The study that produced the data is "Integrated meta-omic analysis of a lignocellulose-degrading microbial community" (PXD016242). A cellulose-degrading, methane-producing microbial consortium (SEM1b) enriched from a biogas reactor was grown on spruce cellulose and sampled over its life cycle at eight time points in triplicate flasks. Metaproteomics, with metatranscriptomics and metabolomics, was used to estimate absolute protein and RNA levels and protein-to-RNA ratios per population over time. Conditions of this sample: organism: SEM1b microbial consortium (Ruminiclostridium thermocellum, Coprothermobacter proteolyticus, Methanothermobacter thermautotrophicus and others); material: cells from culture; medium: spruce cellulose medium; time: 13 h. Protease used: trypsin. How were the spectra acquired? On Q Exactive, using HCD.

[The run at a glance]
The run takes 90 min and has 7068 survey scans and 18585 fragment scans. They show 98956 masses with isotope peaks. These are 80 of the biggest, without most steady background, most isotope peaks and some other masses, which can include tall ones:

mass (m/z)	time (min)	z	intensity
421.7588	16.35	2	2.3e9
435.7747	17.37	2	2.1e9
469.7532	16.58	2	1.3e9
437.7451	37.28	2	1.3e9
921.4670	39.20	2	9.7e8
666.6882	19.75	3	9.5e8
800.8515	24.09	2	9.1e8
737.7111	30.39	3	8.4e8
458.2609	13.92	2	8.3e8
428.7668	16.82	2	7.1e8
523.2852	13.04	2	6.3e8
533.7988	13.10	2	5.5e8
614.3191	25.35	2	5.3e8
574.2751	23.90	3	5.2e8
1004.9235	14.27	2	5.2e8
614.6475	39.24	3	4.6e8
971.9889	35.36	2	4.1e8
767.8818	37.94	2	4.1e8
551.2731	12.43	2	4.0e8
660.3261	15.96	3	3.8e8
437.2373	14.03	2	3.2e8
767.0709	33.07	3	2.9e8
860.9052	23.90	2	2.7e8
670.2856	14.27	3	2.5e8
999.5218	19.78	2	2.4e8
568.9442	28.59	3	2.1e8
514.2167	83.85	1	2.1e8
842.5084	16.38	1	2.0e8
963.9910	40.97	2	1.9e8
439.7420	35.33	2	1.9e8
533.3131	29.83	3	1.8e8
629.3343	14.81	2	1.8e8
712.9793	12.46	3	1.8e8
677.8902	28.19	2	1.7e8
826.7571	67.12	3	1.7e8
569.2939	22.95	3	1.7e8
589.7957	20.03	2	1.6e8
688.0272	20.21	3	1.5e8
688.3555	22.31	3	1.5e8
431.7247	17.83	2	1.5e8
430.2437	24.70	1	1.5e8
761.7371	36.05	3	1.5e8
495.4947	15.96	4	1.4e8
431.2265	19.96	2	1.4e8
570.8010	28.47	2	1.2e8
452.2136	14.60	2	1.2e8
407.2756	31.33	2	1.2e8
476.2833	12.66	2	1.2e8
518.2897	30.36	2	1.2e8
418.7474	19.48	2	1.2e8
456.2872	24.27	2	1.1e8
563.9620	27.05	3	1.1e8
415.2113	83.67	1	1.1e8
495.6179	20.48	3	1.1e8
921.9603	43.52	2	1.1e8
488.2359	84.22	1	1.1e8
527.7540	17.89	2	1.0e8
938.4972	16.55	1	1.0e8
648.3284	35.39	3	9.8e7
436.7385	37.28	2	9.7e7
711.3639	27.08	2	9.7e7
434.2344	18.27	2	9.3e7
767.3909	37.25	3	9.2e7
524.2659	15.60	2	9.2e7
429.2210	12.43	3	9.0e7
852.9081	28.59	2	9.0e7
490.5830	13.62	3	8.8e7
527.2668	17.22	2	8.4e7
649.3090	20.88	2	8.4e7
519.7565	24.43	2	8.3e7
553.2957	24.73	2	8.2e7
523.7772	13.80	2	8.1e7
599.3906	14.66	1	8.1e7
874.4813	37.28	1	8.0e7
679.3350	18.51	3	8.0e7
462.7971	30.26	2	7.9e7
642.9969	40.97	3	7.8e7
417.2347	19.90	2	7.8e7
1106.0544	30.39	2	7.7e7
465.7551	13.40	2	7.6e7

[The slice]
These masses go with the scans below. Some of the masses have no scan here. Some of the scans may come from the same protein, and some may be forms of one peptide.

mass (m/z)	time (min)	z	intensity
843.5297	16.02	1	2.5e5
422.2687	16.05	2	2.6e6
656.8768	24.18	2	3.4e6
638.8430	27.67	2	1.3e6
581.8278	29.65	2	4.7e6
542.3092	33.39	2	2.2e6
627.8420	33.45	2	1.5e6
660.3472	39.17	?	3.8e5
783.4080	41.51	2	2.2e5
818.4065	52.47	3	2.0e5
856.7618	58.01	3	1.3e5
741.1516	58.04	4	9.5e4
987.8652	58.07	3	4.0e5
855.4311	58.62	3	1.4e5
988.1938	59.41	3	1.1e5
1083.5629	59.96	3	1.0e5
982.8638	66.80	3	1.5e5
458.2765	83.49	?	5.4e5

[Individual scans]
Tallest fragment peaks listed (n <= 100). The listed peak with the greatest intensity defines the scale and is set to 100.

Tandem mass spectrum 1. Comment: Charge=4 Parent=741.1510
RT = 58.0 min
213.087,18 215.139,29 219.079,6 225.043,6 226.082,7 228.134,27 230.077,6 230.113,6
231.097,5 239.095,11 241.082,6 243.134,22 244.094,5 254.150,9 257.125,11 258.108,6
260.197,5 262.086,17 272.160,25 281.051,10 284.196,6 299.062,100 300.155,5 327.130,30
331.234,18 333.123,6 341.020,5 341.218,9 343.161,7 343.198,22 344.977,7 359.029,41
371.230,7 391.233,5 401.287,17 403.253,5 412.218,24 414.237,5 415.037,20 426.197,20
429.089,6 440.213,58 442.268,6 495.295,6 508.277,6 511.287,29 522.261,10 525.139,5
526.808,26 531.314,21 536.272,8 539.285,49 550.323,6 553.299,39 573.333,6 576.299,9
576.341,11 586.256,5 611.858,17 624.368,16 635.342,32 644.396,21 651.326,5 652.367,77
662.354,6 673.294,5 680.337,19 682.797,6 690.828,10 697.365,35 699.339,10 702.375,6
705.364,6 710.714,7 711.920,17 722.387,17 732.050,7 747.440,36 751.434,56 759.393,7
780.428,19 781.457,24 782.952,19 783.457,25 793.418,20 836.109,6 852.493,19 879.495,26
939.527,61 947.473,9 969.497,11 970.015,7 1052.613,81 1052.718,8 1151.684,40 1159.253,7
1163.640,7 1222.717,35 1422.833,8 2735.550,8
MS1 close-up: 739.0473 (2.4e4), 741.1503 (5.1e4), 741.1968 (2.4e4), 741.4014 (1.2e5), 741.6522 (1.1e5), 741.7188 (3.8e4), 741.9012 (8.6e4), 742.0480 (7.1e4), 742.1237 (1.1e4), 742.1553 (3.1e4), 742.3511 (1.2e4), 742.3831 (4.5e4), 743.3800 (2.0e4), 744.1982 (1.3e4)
Assignments:
260.197,y2
331.234,y3
531.314,y5
644.396,y6
781.457,y7
391.233,y7^2+
852.493,y8
939.527,y9
1052.613,y10
526.808,y10^2+
1151.684,y11
576.341,y11^2+
1222.717,y12
611.858,y12^2+
1422.833,y14
711.920,y14^2+
747.440,y15^2+
782.952,y16^2+
426.197,b4
539.285,b5
652.367,b6
751.434,b7
879.495,b8
442.268,y4-H2O
969.497,y19-NH3^2+
522.261,b5-NH3
635.342,b6-NH3
511.287,a5
624.368,a6
213.087,internal-PD
219.079,internal-M[Oxidation]A
226.082,internal-EN-H2O
228.134,internal-NI
230.077,internal-DN
230.113,internal-AAS
244.094,internal-EN
254.150,internal-ASL-H2O
257.125,internal-QQ
258.108,internal-QE
262.086,internal-NM[Oxidation]
272.160,internal-ASL
284.196,internal-LAV
327.130,internal-PDN
333.123,internal-NM[Oxidation]A
341.218,internal-NIL
343.161,internal-DNI
343.198,internal-AASL
371.230,internal-SLAV
440.213,internal-PDNI
553.299,internal-PDNIL
783.457,y16^2+ 13C
Match: VPDNILVQQENM[Oxidation]AASLAVLSAHLAEAIK
ID confidence: firm, 99%
Also possible: n/a

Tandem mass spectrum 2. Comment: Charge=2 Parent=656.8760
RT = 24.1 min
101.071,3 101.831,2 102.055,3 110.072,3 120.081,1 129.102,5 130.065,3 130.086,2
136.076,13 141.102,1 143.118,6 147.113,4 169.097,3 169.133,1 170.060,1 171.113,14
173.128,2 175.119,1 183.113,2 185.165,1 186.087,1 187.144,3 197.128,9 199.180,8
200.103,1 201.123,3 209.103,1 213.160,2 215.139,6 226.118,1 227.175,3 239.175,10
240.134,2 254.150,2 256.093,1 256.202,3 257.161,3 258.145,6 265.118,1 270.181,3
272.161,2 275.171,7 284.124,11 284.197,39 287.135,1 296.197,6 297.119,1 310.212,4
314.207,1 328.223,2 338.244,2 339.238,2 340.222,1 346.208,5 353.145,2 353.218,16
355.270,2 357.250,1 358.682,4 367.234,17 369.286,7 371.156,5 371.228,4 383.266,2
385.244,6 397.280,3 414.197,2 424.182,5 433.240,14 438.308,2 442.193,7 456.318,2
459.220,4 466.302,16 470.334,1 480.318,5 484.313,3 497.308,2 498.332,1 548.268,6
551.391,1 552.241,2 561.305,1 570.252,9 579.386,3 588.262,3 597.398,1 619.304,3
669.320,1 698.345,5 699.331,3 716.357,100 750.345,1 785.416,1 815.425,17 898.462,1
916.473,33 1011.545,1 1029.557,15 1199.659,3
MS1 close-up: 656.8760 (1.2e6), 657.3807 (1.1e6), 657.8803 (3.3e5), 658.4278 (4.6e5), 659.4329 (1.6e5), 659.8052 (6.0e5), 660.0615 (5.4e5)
Assignments:
147.113,y1
275.171,y2
346.208,y3
433.240,y4
548.268,y5
619.304,y6
716.357,y7
358.682,y7^2+
815.425,y8
916.473,y9
1029.557,y10
1199.659,y12
171.113,b2
284.197,b3
397.280,b4
498.332,b5
597.398,b6
129.102,y1-H2O
130.086,y1-NH3
257.161,y2-H2O
258.145,y2-NH3
698.345,y7-H2O
699.331,y7-NH3
898.462,y9-H2O
1011.545,y10-H2O
480.318,b5-H2O
579.386,b6-H2O
143.118,a2
256.202,a3
369.286,a4
470.334,a5
141.102,internal-PA-CO
169.097,internal-PA
169.133,internal-VP-CO
173.128,internal-TV-CO
183.113,internal-TV-H2O
187.144,internal-IT-CO
197.128,internal-VP
199.180,internal-II-CO
200.103,internal-AQ
201.123,internal-TV
215.139,internal-IT
227.175,internal-II
284.124,internal-PAD
287.135,internal-SAQ
296.197,internal-ITV-H2O
310.212,internal-IIT-H2O
314.207,internal-ITV
328.223,internal-IIT
371.156,internal-PADS
385.244,internal-GIIT
442.193,internal-PADSA
570.252,internal-PADSAQ
101.071,imm Q
Match: IGIITVPADSAQK
ID confidence: firm, 99%
Also possible: n/a

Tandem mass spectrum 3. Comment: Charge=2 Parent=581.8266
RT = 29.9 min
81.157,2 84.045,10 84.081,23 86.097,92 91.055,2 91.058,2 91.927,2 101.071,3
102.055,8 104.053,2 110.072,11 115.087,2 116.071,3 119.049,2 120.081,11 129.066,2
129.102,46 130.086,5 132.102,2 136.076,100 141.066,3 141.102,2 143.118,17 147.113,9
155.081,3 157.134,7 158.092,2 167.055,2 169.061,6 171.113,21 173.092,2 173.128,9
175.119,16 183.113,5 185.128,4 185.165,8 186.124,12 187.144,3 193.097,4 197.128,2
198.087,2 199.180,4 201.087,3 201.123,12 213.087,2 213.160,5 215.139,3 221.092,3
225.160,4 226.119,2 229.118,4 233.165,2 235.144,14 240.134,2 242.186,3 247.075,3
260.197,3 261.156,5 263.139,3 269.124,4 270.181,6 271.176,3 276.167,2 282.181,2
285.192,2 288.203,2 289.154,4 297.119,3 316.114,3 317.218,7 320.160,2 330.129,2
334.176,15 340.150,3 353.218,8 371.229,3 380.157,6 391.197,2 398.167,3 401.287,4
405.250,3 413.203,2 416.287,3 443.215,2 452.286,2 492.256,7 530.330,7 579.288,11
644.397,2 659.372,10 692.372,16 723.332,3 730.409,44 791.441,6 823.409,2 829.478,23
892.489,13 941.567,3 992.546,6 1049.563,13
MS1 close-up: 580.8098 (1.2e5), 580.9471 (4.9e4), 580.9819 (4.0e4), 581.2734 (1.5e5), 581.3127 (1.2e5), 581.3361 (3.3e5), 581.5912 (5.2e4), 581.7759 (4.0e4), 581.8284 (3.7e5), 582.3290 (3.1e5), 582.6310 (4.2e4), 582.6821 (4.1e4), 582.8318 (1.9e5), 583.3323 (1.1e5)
Assignments:
175.119,y1
288.203,y2
401.287,y3
530.330,y4
659.372,y5
730.409,y6
829.478,y7
992.546,y8
1049.563,y9
171.113,b2
334.176,b3
158.092,y1-NH3
271.176,y2-NH3
143.118,a2
173.092,internal-AE-CO
193.097,internal-GY-CO
201.087,internal-AE
221.092,internal-GY
235.144,internal-YV-CO
263.139,internal-YV
320.160,internal-GYV
330.129,internal-AEE
391.197,internal-GYVA
443.215,internal-AEEL
84.045,imm E-H2O
86.097,imm L/I
102.055,imm E
136.076,imm Y
Match: LGYVAEELIR
ID confidence: firm, 99%
Also possible: n/a
Apparently also in the isolation window: GLVTVLSGPYR, 2+, precursor 581.34. Ions: b3 270.181, b4 371.229, y4 492.256, y5 579.288, y6 692.372, y7 791.441, y8 892.489

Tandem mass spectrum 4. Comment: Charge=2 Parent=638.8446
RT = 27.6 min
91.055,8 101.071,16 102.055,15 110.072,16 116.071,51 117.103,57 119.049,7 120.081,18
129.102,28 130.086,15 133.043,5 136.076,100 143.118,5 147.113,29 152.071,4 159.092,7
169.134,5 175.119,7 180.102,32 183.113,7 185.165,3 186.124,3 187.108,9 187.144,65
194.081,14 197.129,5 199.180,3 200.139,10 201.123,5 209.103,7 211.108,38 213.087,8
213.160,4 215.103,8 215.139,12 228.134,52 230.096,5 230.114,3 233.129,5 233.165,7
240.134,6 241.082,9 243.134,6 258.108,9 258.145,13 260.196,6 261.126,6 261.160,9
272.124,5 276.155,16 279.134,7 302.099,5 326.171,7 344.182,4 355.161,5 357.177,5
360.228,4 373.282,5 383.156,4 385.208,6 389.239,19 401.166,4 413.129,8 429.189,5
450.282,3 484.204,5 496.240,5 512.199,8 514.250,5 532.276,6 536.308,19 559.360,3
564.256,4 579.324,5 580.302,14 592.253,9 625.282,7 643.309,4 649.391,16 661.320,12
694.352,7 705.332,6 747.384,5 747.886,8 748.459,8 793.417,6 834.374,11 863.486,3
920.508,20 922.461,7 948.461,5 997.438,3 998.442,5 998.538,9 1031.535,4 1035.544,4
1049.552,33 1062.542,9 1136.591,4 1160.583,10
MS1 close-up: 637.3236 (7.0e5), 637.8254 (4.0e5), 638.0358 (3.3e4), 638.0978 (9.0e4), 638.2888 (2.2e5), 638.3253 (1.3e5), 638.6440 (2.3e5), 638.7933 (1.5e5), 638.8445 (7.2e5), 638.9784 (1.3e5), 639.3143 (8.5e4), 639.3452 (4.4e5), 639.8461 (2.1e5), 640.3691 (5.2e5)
Assignments:
147.113,y1
276.155,y2
389.239,y3
536.308,y4
649.391,y5
748.459,y6
863.486,y7
920.508,y8
1049.552,y9
228.134,b2
357.177,b3
129.102,y1-H2O
130.086,y1-NH3
258.145,y2-H2O
1031.535,y9-H2O
1160.583,y10-NH3
580.302,y10-H2O^2+
211.108,b2-NH3
512.199,b5-NH3
200.139,a2
272.124,internal-GDV
302.099,internal-EGD
360.228,internal-VLF
385.208,internal-GDVL
401.166,internal-EGDV
101.071,imm Q
102.055,imm E
120.081,imm F
Match: VQEGDVLFIEK
ID confidence: firm, 99%
Also possible: n/a

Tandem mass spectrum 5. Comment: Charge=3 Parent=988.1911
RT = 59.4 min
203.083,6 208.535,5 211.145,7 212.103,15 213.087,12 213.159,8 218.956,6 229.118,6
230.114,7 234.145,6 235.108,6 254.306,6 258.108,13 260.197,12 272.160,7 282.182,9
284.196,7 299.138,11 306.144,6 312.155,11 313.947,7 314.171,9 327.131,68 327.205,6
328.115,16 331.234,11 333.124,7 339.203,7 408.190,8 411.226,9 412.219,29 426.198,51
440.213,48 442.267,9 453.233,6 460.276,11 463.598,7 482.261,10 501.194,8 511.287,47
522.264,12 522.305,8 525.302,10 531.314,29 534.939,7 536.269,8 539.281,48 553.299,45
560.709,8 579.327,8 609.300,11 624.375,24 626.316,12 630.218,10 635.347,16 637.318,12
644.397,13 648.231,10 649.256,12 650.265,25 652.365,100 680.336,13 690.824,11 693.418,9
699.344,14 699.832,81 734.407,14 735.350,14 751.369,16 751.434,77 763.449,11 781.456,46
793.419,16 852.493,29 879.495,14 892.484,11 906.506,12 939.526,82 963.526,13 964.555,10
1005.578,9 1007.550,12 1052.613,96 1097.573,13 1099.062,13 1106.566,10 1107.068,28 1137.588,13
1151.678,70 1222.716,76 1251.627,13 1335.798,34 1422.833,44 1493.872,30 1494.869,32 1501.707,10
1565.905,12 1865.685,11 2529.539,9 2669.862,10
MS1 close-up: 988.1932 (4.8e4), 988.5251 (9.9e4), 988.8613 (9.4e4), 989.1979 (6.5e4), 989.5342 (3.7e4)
Against scan 1, the neutral mass is about 0.98 Da heavier. Shared peaks include scan 1's y6, y7, y8, y9, y10, y11, y12 and y14.
Assignments:
260.197,y2
331.234,y3
460.276,y4
531.314,y5
644.397,y6
781.456,y7
852.493,y8
939.526,y9
1052.613,y10
1151.678,y11
1222.716,y12
1335.798,y13
1422.833,y14
1493.872,y15
1106.566,y21^2+
312.155,b3
426.198,b4
539.281,b5
652.365,b6
751.434,b7
879.495,b8
1007.550,b9
1251.627,b11
442.267,y4-H2O
763.449,y7-H2O
408.190,b4-H2O
734.407,b7-NH3
511.287,a5
624.375,a6
212.103,internal-AAS-H2O
213.087,internal-PD
213.159,internal-LV
230.114,internal-AAS
258.108,internal-QE
272.160,internal-ASL
284.196,internal-LAV
314.171,internal-LAE
327.131,internal-PDN
440.213,internal-PDNI
501.194,internal-QQEN[Deamidated]
553.299,internal-PDNIL
1494.869,y15 13C
Match: VPDNILVQQEN[Deamidated]M[Oxidation]AASLAVLSAHLAEAIK
ID confidence: fair, 80%
Also possible: VPDNILVQQ[Deamidated]ENM[Oxidation]AASLAVLSAHLAEAIK (speculative, 10%)

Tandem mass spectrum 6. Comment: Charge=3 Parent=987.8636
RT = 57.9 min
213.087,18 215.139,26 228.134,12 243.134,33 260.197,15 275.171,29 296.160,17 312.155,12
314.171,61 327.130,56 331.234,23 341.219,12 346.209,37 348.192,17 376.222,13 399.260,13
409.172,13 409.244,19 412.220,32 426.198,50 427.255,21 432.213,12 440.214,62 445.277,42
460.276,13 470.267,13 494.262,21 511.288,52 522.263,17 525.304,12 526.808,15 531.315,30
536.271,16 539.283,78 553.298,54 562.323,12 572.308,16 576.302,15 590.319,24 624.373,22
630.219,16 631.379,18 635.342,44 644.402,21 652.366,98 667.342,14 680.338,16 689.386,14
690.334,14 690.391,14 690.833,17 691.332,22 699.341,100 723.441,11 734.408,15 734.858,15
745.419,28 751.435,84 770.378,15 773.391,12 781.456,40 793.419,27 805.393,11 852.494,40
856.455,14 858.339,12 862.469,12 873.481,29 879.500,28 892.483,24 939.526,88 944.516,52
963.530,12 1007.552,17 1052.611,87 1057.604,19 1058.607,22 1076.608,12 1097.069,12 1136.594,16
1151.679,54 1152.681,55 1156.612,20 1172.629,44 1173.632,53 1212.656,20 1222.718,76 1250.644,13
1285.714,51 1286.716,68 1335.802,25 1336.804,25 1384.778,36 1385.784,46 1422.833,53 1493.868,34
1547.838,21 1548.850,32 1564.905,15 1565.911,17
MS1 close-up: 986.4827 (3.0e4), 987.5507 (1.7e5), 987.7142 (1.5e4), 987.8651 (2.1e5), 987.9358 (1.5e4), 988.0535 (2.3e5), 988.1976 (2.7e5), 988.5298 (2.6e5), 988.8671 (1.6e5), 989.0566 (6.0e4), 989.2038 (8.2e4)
The same neutral mass as scan 1, at another charge and at about the same time. The peaks in common include scan 1's y7, y8, y9, y10, y10^2+, y11, y12 and y14.
Assignments:
260.197,y2
331.234,y3
460.276,y4
531.315,y5
644.402,y6
781.456,y7
852.494,y8
939.526,y9
470.267,y9^2+
1052.611,y10
526.808,y10^2+
1151.679,y11
1222.718,y12
1335.802,y13
1422.833,y14
1493.868,y15
1564.905,y16
312.155,b3
426.198,b4
539.283,b5
652.366,b6
751.435,b7
879.500,b8
1007.552,b9
1136.594,b10
1250.644,b11
1097.069,y21-H2O^2+
409.172,b4-NH3
635.342,b6-NH3
734.408,b7-NH3
862.469,b8-NH3
511.288,a5
624.373,a6
723.441,a7
296.160,internal-LAE-H2O
314.171,internal-LAE
327.130,internal-PDN
341.219,internal-NIL
440.214,internal-PDNI
553.298,internal-PDNIL
1152.681,y11 13C
1336.804,y13 13C
1565.911,y16 13C
Match: VPDNILVQQENM[Oxidation]AASLAVLSAHLAEAIK
ID confidence: good, 95%
Also possible: PVDNILVQQENM[Oxidation]AASLAVLSAHLAEAIK (speculative, 5%)
The order of two neighbouring residues is in doubt.

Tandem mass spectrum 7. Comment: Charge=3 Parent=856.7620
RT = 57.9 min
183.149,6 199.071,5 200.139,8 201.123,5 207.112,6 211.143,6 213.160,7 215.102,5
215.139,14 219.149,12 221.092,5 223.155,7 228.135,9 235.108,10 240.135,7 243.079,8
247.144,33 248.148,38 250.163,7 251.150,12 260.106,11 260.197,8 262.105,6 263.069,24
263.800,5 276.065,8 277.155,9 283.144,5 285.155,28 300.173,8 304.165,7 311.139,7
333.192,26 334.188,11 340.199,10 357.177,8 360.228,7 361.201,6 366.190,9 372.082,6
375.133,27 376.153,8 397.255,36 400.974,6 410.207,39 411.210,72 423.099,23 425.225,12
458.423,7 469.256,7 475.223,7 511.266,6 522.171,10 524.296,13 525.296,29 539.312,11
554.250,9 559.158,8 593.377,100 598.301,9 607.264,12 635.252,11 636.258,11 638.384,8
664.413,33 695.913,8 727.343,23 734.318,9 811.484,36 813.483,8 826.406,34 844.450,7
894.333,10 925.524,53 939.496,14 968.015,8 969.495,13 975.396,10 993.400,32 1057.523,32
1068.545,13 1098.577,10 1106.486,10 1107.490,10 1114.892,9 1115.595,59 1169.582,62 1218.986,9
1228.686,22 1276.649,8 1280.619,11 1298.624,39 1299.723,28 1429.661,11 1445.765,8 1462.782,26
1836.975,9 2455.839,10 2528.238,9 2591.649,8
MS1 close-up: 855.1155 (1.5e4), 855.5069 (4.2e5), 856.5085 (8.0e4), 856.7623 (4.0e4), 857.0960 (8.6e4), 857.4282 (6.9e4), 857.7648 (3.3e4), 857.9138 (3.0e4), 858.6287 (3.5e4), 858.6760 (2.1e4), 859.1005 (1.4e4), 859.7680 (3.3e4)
Assignments:
260.197,y2
397.255,y3
593.377,y5
664.413,y6
811.484,y7
925.524,y8
1115.595,y9
1228.686,y10
1299.723,y11
1462.782,y12
260.106,b2
375.133,b3
522.171,b4
635.252,b5
734.318,b6
993.400,b9
1106.486,b10
1098.577,y9-NH3
1445.765,y12-NH3
975.396,b9-H2O
334.188,internal-PVH
376.153,internal-DM[Oxidation]L
423.099,internal-C[Carbamidomethyl]DM[Oxidation]
475.223,internal-DM[Oxidation]LV
1107.490,b10 13C
Match: VC[Carbamidomethyl]DM[Oxidation]LVDSGIYAIW[Trp->Kynurenin]NFAPVHLK
ID confidence: good, 90%
Also possible: n/a

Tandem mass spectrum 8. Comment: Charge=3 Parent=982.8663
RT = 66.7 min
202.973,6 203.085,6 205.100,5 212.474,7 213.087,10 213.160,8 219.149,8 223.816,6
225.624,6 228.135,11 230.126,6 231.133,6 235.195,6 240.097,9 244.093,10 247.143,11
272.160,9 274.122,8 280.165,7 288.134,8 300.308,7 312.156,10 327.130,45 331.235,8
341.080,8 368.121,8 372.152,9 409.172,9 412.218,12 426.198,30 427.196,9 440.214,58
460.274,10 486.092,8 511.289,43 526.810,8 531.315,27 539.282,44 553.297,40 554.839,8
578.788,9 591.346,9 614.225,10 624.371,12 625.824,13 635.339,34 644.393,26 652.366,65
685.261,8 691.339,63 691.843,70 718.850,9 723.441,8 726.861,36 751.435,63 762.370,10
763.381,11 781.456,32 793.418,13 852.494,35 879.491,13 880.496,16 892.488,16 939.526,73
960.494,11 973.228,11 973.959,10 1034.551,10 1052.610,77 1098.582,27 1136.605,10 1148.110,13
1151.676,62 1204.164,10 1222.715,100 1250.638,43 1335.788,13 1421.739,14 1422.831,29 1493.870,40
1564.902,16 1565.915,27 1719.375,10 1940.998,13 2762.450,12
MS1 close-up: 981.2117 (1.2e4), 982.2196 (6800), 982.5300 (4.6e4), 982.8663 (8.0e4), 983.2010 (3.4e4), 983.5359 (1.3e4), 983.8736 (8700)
Assignments:
331.235,y3
460.274,y4
531.315,y5
644.393,y6
781.456,y7
852.494,y8
939.526,y9
1052.610,y10
526.810,y10^2+
1151.676,y11
1222.715,y12
1335.788,y13
1422.831,y14
1493.870,y15
1564.902,y16
1204.164,y23^2+
312.156,b3
426.198,b4
539.282,b5
652.366,b6
751.435,b7
879.491,b8
1250.638,b11
409.172,b4-NH3
635.339,b6-NH3
511.289,a5
624.371,a6
723.441,a7
203.085,internal-MA
213.087,internal-PD
213.160,internal-LV
228.135,internal-NI
244.093,internal-EN
272.160,internal-ASL
274.122,internal-MAA
327.130,internal-PDN
372.152,internal-QEN
440.214,internal-PDNI
553.297,internal-PDNIL
880.496,b8 13C
1565.915,y16 13C
Match: VPDNILVQQENMAASLAVLSAHLAEAIK isolated at M+1
ID confidence: good, 95%
Also possible: n/a

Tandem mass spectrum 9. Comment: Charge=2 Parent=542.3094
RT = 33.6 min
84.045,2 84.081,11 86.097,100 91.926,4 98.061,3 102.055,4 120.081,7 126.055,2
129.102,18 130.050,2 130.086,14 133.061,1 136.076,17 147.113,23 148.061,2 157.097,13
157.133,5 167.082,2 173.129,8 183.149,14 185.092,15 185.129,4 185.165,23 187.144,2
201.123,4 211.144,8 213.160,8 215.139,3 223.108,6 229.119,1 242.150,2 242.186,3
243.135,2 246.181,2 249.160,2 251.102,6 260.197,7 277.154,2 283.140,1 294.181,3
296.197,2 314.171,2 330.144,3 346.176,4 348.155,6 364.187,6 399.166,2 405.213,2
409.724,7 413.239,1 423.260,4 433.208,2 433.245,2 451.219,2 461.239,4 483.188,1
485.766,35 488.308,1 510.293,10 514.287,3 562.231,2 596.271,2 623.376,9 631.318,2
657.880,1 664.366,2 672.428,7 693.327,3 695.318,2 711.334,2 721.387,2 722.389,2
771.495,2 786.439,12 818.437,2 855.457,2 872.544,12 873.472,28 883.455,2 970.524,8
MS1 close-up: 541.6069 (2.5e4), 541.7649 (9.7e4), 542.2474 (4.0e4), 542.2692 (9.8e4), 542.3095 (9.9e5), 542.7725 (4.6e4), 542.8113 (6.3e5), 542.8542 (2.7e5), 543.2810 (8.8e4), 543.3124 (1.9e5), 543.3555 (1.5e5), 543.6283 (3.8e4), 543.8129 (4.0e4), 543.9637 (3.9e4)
Assignments:
147.113,y1
260.197,y2
423.260,y3
510.293,y4
623.376,y5
786.439,y6
873.472,y7
970.524,y8
485.766,y8^2+
211.144,b2
461.239,b4
129.102,y1-H2O
130.086,y1-NH3
242.186,y2-H2O
855.457,y7-H2O
183.149,a2
433.245,a4
157.097,internal-PS-CO
167.082,internal-PS-H2O
173.129,internal-LS-CO
185.092,internal-PS
201.123,internal-LS
223.108,internal-SY-CO
249.160,internal-YL-CO
251.102,internal-SY
277.154,internal-YL
330.144,internal-PSY-H2O
346.176,internal-SYL-H2O
348.155,internal-PSY
364.187,internal-SYL
451.219,internal-SYLS
711.334,internal-PSYLSY
84.081,imm K-NH3
86.097,imm L/I
136.076,imm Y
Match: LPSYLSYLK
ID confidence: firm, 99%
Also possible: n/a

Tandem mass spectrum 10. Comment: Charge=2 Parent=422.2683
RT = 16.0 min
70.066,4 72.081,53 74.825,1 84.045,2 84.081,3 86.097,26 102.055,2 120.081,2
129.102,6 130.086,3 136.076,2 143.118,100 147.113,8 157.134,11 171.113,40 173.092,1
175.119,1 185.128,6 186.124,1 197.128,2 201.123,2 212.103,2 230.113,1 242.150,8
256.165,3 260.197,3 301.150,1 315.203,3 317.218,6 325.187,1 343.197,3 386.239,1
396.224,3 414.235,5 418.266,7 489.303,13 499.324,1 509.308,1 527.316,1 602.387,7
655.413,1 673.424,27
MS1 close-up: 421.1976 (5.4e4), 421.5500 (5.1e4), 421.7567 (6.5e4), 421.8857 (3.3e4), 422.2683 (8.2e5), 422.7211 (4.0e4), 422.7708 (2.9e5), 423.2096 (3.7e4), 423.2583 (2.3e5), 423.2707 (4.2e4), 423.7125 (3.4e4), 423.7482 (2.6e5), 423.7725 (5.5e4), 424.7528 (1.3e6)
Assignments:
147.113,y1
260.197,y2
317.218,y3
418.266,y4
489.303,y5
602.387,y6
673.424,y7
171.113,b2
242.150,b3
527.316,b6
129.102,y1-H2O
130.086,y1-NH3
201.123,y4-NH3^2+
655.413,y7-H2O
509.308,b6-H2O
143.118,a2
499.324,a6
157.134,internal-AI-CO
173.092,internal-AT
185.128,internal-AI
212.103,internal-ATG-H2O
230.113,internal-ATG
256.165,internal-AIA
343.197,internal-IATG
72.081,imm V
84.081,imm K-NH3
86.097,imm L/I
Match: AVAIATGIK
ID confidence: firm, 99%
Also possible: n/a

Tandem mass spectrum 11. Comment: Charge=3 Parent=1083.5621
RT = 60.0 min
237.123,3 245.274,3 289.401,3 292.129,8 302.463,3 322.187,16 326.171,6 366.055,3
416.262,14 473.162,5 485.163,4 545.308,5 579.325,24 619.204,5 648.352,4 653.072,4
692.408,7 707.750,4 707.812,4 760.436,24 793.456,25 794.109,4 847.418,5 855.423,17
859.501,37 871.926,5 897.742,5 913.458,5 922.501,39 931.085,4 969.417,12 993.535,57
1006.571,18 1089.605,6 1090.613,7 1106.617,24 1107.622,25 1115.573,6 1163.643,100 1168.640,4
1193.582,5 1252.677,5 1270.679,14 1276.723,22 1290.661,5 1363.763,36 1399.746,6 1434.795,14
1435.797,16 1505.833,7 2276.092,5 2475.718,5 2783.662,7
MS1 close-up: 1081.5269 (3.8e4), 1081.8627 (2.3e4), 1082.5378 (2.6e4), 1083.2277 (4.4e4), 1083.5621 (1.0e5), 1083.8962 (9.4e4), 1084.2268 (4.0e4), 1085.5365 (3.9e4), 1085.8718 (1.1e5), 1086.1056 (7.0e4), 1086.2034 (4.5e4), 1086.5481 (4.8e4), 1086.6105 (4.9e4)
Assignments:
416.262,y4
579.325,y5
692.408,y6
793.456,y7
922.501,y8
993.535,y9
1106.617,y10
1163.643,y11
1276.723,y12
1363.763,y13
1434.795,y14
1505.833,y15
322.187,b3
760.436,b7
859.501,b8
1006.571,b9
1107.622,b10
1270.679,b11
871.926,b16^2+
1089.605,b10-H2O
545.308,b10-H2O^2+
1252.677,b11-H2O
292.129,internal-YQ
326.171,internal-PDI
1090.613,b10-H2O 13C
1435.797,y14 13C
Match: LAHPDILVFTYQGDGDAASIGLAETLYGAIR isolated at M+1
ID confidence: firm, 98%
Also possible: n/a

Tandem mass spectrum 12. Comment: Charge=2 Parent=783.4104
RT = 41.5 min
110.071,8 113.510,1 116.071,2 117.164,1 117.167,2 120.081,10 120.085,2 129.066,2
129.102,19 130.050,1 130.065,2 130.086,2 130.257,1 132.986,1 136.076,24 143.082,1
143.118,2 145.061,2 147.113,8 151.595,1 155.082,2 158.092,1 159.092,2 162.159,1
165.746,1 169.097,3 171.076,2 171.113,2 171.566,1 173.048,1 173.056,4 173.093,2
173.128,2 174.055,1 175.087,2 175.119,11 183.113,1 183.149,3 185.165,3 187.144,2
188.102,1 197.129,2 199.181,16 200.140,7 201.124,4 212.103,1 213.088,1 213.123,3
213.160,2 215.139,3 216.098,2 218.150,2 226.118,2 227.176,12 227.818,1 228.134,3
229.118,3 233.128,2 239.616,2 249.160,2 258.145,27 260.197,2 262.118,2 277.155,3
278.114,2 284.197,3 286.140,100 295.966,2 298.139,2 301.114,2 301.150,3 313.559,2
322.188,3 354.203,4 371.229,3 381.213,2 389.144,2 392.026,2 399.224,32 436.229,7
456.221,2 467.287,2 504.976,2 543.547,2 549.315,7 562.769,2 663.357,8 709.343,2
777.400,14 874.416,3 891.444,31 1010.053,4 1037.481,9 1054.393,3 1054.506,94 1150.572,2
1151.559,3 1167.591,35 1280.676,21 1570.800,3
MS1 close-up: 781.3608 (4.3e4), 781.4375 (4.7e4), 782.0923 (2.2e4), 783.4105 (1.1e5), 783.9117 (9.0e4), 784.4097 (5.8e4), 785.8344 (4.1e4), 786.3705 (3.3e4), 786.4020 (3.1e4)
Assignments:
175.119,y1
322.188,y2
436.229,y3
549.315,y4
663.357,y5
777.400,y6
891.444,y7
1054.506,y8
1167.591,y9
1280.676,y10
173.056,b2
286.140,b3
399.224,b4
158.092,y1-NH3
874.416,y7-NH3
1037.481,y8-NH3
1150.572,y9-NH3
381.213,b4-H2O
145.061,a2
258.145,a3
371.229,a4
143.118,internal-GI-CO
171.113,internal-GI
199.181,internal-IL-CO
200.140,internal-NL-CO
227.176,internal-IL
228.134,internal-NL
249.160,internal-IY-CO
262.118,internal-NF
277.155,internal-IY
278.114,internal-YN
284.197,internal-GIL
456.221,internal-NNNL
120.081,imm F
136.076,imm Y
Match: DGILIYNNNLNFR
ID confidence: firm, 99%
Also possible: n/a

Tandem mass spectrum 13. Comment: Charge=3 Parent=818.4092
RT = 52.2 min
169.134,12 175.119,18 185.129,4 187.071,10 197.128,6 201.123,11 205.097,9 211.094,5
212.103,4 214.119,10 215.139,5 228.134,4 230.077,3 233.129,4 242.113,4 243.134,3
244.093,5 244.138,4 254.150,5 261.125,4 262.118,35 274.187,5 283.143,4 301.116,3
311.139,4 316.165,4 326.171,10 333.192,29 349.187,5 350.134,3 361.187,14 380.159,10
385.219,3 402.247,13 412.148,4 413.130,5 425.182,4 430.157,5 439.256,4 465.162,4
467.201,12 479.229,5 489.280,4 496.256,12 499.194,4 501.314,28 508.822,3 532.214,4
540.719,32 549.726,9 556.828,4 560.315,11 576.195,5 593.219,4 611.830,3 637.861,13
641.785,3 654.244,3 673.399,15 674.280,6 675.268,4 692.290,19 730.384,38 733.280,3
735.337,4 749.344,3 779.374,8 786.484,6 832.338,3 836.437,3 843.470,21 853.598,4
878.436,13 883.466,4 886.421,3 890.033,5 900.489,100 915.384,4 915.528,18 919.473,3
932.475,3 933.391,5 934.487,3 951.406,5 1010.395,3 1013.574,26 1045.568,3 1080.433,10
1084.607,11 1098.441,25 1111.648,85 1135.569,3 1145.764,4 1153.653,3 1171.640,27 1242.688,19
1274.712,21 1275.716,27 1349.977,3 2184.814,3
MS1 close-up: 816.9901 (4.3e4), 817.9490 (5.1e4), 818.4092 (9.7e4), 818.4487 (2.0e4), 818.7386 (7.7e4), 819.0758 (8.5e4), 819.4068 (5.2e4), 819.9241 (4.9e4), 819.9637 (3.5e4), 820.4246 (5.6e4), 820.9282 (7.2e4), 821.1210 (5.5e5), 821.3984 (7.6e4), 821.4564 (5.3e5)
Assignments:
175.119,y1
274.187,y2
402.247,y3
501.314,y4
730.384,y6
843.470,y7
900.489,y8
1013.574,y9
1084.607,y10
1171.640,y11
1242.688,y12
244.093,b2
301.116,b3
430.157,b4
593.219,b5
692.290,b6
951.406,b9
1098.441,b10
385.219,y3-NH3
883.466,y8-NH3
412.148,b4-H2O
413.130,b4-NH3
576.195,b5-NH3
674.280,b6-H2O
675.268,b6-NH3
933.391,b9-H2O
1080.433,b10-H2O
185.129,internal-IA
187.071,internal-GE
228.134,internal-LN
230.077,internal-ND
261.125,internal-M[Oxidation]I
350.134,internal-GEY
465.162,internal-DGEY
Match: QDGEYVSATM[Oxidation]IASALGLNDVQVR
ID confidence: firm, 99%
Also possible: n/a

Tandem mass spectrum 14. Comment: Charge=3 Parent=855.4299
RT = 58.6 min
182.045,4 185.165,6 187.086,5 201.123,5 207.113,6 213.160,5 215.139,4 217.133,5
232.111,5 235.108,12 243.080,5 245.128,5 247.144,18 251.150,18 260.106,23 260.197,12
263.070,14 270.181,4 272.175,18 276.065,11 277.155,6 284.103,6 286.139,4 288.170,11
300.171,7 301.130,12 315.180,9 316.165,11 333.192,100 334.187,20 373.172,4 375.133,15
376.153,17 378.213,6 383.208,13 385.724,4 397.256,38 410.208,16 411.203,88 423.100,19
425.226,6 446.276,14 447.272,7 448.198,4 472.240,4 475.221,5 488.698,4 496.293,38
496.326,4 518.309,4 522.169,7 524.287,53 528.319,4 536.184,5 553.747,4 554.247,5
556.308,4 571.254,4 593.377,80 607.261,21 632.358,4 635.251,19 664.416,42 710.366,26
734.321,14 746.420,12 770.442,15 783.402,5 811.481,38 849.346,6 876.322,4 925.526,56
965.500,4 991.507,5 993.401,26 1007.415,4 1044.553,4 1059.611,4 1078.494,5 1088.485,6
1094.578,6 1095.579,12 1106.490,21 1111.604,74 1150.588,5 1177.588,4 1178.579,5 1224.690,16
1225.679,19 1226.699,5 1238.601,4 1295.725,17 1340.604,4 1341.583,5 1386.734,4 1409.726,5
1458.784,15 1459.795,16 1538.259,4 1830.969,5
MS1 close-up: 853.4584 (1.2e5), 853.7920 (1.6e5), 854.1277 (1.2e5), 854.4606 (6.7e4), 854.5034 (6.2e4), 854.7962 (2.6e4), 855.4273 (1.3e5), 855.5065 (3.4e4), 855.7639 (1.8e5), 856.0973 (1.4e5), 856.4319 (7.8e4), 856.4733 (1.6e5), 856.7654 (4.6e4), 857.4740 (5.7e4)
Against scan 7, this peptide measures about 4.00 Da lighter. The peaks in common include that scan's b9, b10, y2, y3, y5, y6, y7 and y8. Moved by the same mass: that scan's y9 to 1111.604, y10 to 1224.690, y11 to 1295.725, y12 to 1458.784.
Assignments:
260.197,y2
397.256,y3
496.326,y4
593.377,y5
664.416,y6
811.481,y7
925.526,y8
1111.604,y9
556.308,y9^2+
1224.690,y10
1295.725,y11
1458.784,y12
1830.969,y16
965.500,y17^2+
1095.579,y19^2+
260.106,b2
375.133,b3
522.169,b4
635.251,b5
734.321,b6
849.346,b7
993.401,b9
1106.490,b10
1340.604,b12
1094.578,y9-NH3
571.254,b5-CH4SO
1088.485,b10-H2O
232.111,a2
607.261,a5
1078.494,a10
185.165,internal-LV-CO
207.113,internal-YA-CO
213.160,internal-LV
235.108,internal-YA
251.150,internal-HL
263.070,internal-DM[Oxidation]
272.175,internal-IW-CO
276.065,internal-C[Carbamidomethyl]D
277.155,internal-IY
300.171,internal-IW
301.130,internal-WN
316.165,internal-FAP
334.187,internal-PVH
373.172,internal-DSGI
376.153,internal-DM[Oxidation]L
423.100,internal-C[Carbamidomethyl]DM[Oxidation]
447.272,internal-PVHL
448.198,internal-WNF
475.221,internal-DM[Oxidation]LV
536.184,internal-C[Carbamidomethyl]DM[Oxidation]L
1459.795,y12 13C
Match: VC[Carbamidomethyl]DM[Oxidation]LVDSGIYAIWNFAPVHLK
ID confidence: firm, 99%
Also possible: n/a

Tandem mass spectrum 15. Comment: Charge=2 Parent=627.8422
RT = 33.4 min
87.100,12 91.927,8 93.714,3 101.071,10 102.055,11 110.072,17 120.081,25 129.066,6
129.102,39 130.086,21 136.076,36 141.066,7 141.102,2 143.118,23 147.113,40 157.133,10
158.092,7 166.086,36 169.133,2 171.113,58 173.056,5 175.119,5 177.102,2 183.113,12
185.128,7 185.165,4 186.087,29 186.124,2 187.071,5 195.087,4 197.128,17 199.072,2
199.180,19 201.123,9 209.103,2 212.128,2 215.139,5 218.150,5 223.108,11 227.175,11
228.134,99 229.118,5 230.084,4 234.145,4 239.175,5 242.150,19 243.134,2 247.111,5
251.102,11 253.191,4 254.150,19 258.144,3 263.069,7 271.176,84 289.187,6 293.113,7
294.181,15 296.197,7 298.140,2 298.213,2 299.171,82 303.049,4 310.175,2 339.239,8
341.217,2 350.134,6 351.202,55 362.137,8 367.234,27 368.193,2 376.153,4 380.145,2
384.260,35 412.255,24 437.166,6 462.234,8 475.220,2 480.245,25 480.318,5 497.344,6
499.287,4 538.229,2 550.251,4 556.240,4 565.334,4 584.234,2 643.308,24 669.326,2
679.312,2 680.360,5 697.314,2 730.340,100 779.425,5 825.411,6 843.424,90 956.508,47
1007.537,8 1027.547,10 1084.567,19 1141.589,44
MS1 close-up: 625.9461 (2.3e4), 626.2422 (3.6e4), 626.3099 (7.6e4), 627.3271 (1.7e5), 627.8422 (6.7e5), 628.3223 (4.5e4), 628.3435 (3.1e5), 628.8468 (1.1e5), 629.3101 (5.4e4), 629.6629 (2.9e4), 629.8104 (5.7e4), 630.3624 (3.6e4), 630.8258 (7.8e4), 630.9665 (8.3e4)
Assignments:
147.113,y1
294.181,y2
351.202,y3
480.245,y4
643.308,y5
730.340,y6
843.424,y7
956.508,y8
1027.547,y9
1084.567,y10
1141.589,y11
171.113,b2
228.134,b3
299.171,b4
412.255,b5
129.102,y1-H2O
130.086,y1-NH3
462.234,y4-H2O
825.411,y7-H2O
143.118,a2
271.176,a4
384.260,a5
101.071,internal-GA-CO
129.066,internal-GA
157.133,internal-AL-CO
183.113,internal-LS-H2O
185.128,internal-AL
186.087,internal-GGA
187.071,internal-EG
199.180,internal-LL-CO
201.123,internal-LS
223.108,internal-SY-CO
227.175,internal-LL
242.150,internal-GAL
251.102,internal-SY
293.113,internal-YE
298.213,internal-ALL
350.134,internal-YEG
362.137,internal-SYE-H2O
380.145,internal-SYE
437.166,internal-SYEG
102.055,imm E
120.081,imm F
136.076,imm Y
Match: LGGALLSYEGFK
ID confidence: firm, 99%
Also possible: n/a

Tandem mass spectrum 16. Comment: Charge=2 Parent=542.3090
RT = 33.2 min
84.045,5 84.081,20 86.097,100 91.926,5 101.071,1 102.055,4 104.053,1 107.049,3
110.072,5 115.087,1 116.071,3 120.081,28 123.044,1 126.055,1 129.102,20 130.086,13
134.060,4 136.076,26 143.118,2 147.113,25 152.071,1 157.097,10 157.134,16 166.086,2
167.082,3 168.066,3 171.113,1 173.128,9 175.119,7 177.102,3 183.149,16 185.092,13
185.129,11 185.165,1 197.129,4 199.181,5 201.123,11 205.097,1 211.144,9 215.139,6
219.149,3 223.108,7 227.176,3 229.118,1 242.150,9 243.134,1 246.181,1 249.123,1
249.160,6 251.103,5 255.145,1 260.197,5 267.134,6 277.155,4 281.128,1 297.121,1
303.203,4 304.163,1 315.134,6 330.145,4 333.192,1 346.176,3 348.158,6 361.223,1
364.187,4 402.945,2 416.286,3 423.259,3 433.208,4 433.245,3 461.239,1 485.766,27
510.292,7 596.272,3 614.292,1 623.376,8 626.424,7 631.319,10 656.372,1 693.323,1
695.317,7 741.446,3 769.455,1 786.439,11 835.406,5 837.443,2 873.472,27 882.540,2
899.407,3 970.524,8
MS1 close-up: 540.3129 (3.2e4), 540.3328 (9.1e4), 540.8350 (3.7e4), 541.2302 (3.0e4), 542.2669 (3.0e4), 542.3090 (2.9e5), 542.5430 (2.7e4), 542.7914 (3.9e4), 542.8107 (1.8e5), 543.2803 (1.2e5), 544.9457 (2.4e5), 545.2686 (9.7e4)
Same precursor as scan 9 and at about the same time. The peaks in common include scan 9's y2, y3, y4, y5, y6, y7, y8 and y8^2+.
Assignments:
147.113,y1
260.197,y2
423.259,y3
510.292,y4
623.376,y5
786.439,y6
873.472,y7
970.524,y8
485.766,y8^2+
211.144,b2
461.239,b4
129.102,y1-H2O
130.086,y1-NH3
183.149,a2
433.245,a4
157.097,internal-PS-CO
167.082,internal-PS-H2O
173.128,internal-LS-CO
185.092,internal-PS
201.123,internal-LS
223.108,internal-SY-CO
249.160,internal-YL-CO
251.103,internal-SY
277.155,internal-YL
330.145,internal-PSY-H2O
346.176,internal-SYL-H2O
348.158,internal-PSY
364.187,internal-SYL
84.081,imm K-NH3
86.097,imm L/I
136.076,imm Y
Match: LPSYLSYLK
ID confidence: firm, 99%
Also possible: n/a

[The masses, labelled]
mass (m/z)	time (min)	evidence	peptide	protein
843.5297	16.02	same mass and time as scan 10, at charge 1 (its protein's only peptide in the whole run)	AVAIATGIK	Ketoisovalerate oxidoreductase subunit VorA (VOR) (2-oxoisovalerate oxidoreductase alpha chain) (2-oxoisovalerateferredoxin reductase subunit alpha) (B5Y8N6) (rests on one peptide)
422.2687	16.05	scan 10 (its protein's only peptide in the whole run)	AVAIATGIK	Ketoisovalerate oxidoreductase subunit VorA (VOR) (2-oxoisovalerate oxidoreductase alpha chain) (2-oxoisovalerateferredoxin reductase subunit alpha) (B5Y8N6) (rests on one peptide)
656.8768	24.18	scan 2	IGIITVPADSAQK	rex
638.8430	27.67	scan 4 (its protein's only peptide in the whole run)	VQEGDVLFIEK	rplU (rests on one peptide)
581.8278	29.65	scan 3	LGYVAEELIR	rex
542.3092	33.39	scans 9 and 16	LPSYLSYLK	rex
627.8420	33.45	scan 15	LGGALLSYEGFK	rex
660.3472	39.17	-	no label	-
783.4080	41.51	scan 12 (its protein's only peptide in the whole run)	DGILIYNNNLNFR	Glucokinase (A3DJK7) (rests on one peptide)
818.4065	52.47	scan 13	QDGEYVSATM[Oxidation]IASALGLNDVQVR	rex
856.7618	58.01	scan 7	VC[Carbamidomethyl]DM[Oxidation]LVDSGIYAIW[Trp->Kynurenin]NFAPVHLK	rex
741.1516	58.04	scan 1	VPDNILVQQENM[Oxidation]AASLAVLSAHLAEAIK	rex
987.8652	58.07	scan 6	VPDNILVQQENM[Oxidation]AASLAVLSAHLAEAIK	rex
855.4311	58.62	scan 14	VC[Carbamidomethyl]DM[Oxidation]LVDSGIYAIWNFAPVHLK	rex
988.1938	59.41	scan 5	VPDNILVQQEN[Deamidated]M[Oxidation]AASLAVLSAHLAEAIK (uncertain)	rex
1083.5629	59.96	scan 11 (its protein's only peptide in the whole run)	LAHPDILVFTYQGDGDAASIGLAETLYGAIR isolated at M+1	Ketoisovalerate oxidoreductase subunit VorA (VOR) (2-oxoisovalerate oxidoreductase alpha chain) (2-oxoisovalerateferredoxin reductase subunit alpha) (B5Y8N6) (rests on one peptide)
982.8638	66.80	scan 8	VPDNILVQQENMAASLAVLSAHLAEAIK isolated at M+1	rex
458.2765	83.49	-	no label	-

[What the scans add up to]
- Scans 1, 2, 3, 5, 6, 7, 8, 9, 13, 14, 15 and 16: 7 peptides of Redox-sensing transcriptional repressor Rex (rex, A3DCI1, Acetivibrio thermocellus). These scans cover residues 15-23, 28-50, 64-73, 95-106 and 149-211 of its 227 residues.
- Scans 10 and 11: 2 peptides of Ketoisovalerate oxidoreductase subunit VorA (VOR) (2-oxoisovalerate oxidoreductase alpha chain) (2-oxoisovalerateferredoxin reductase subunit alpha) (COPRO5265_0786, B5Y8N6, Coprothermobacter proteolyticus). These scans cover residues 72-111 of its 250 residues.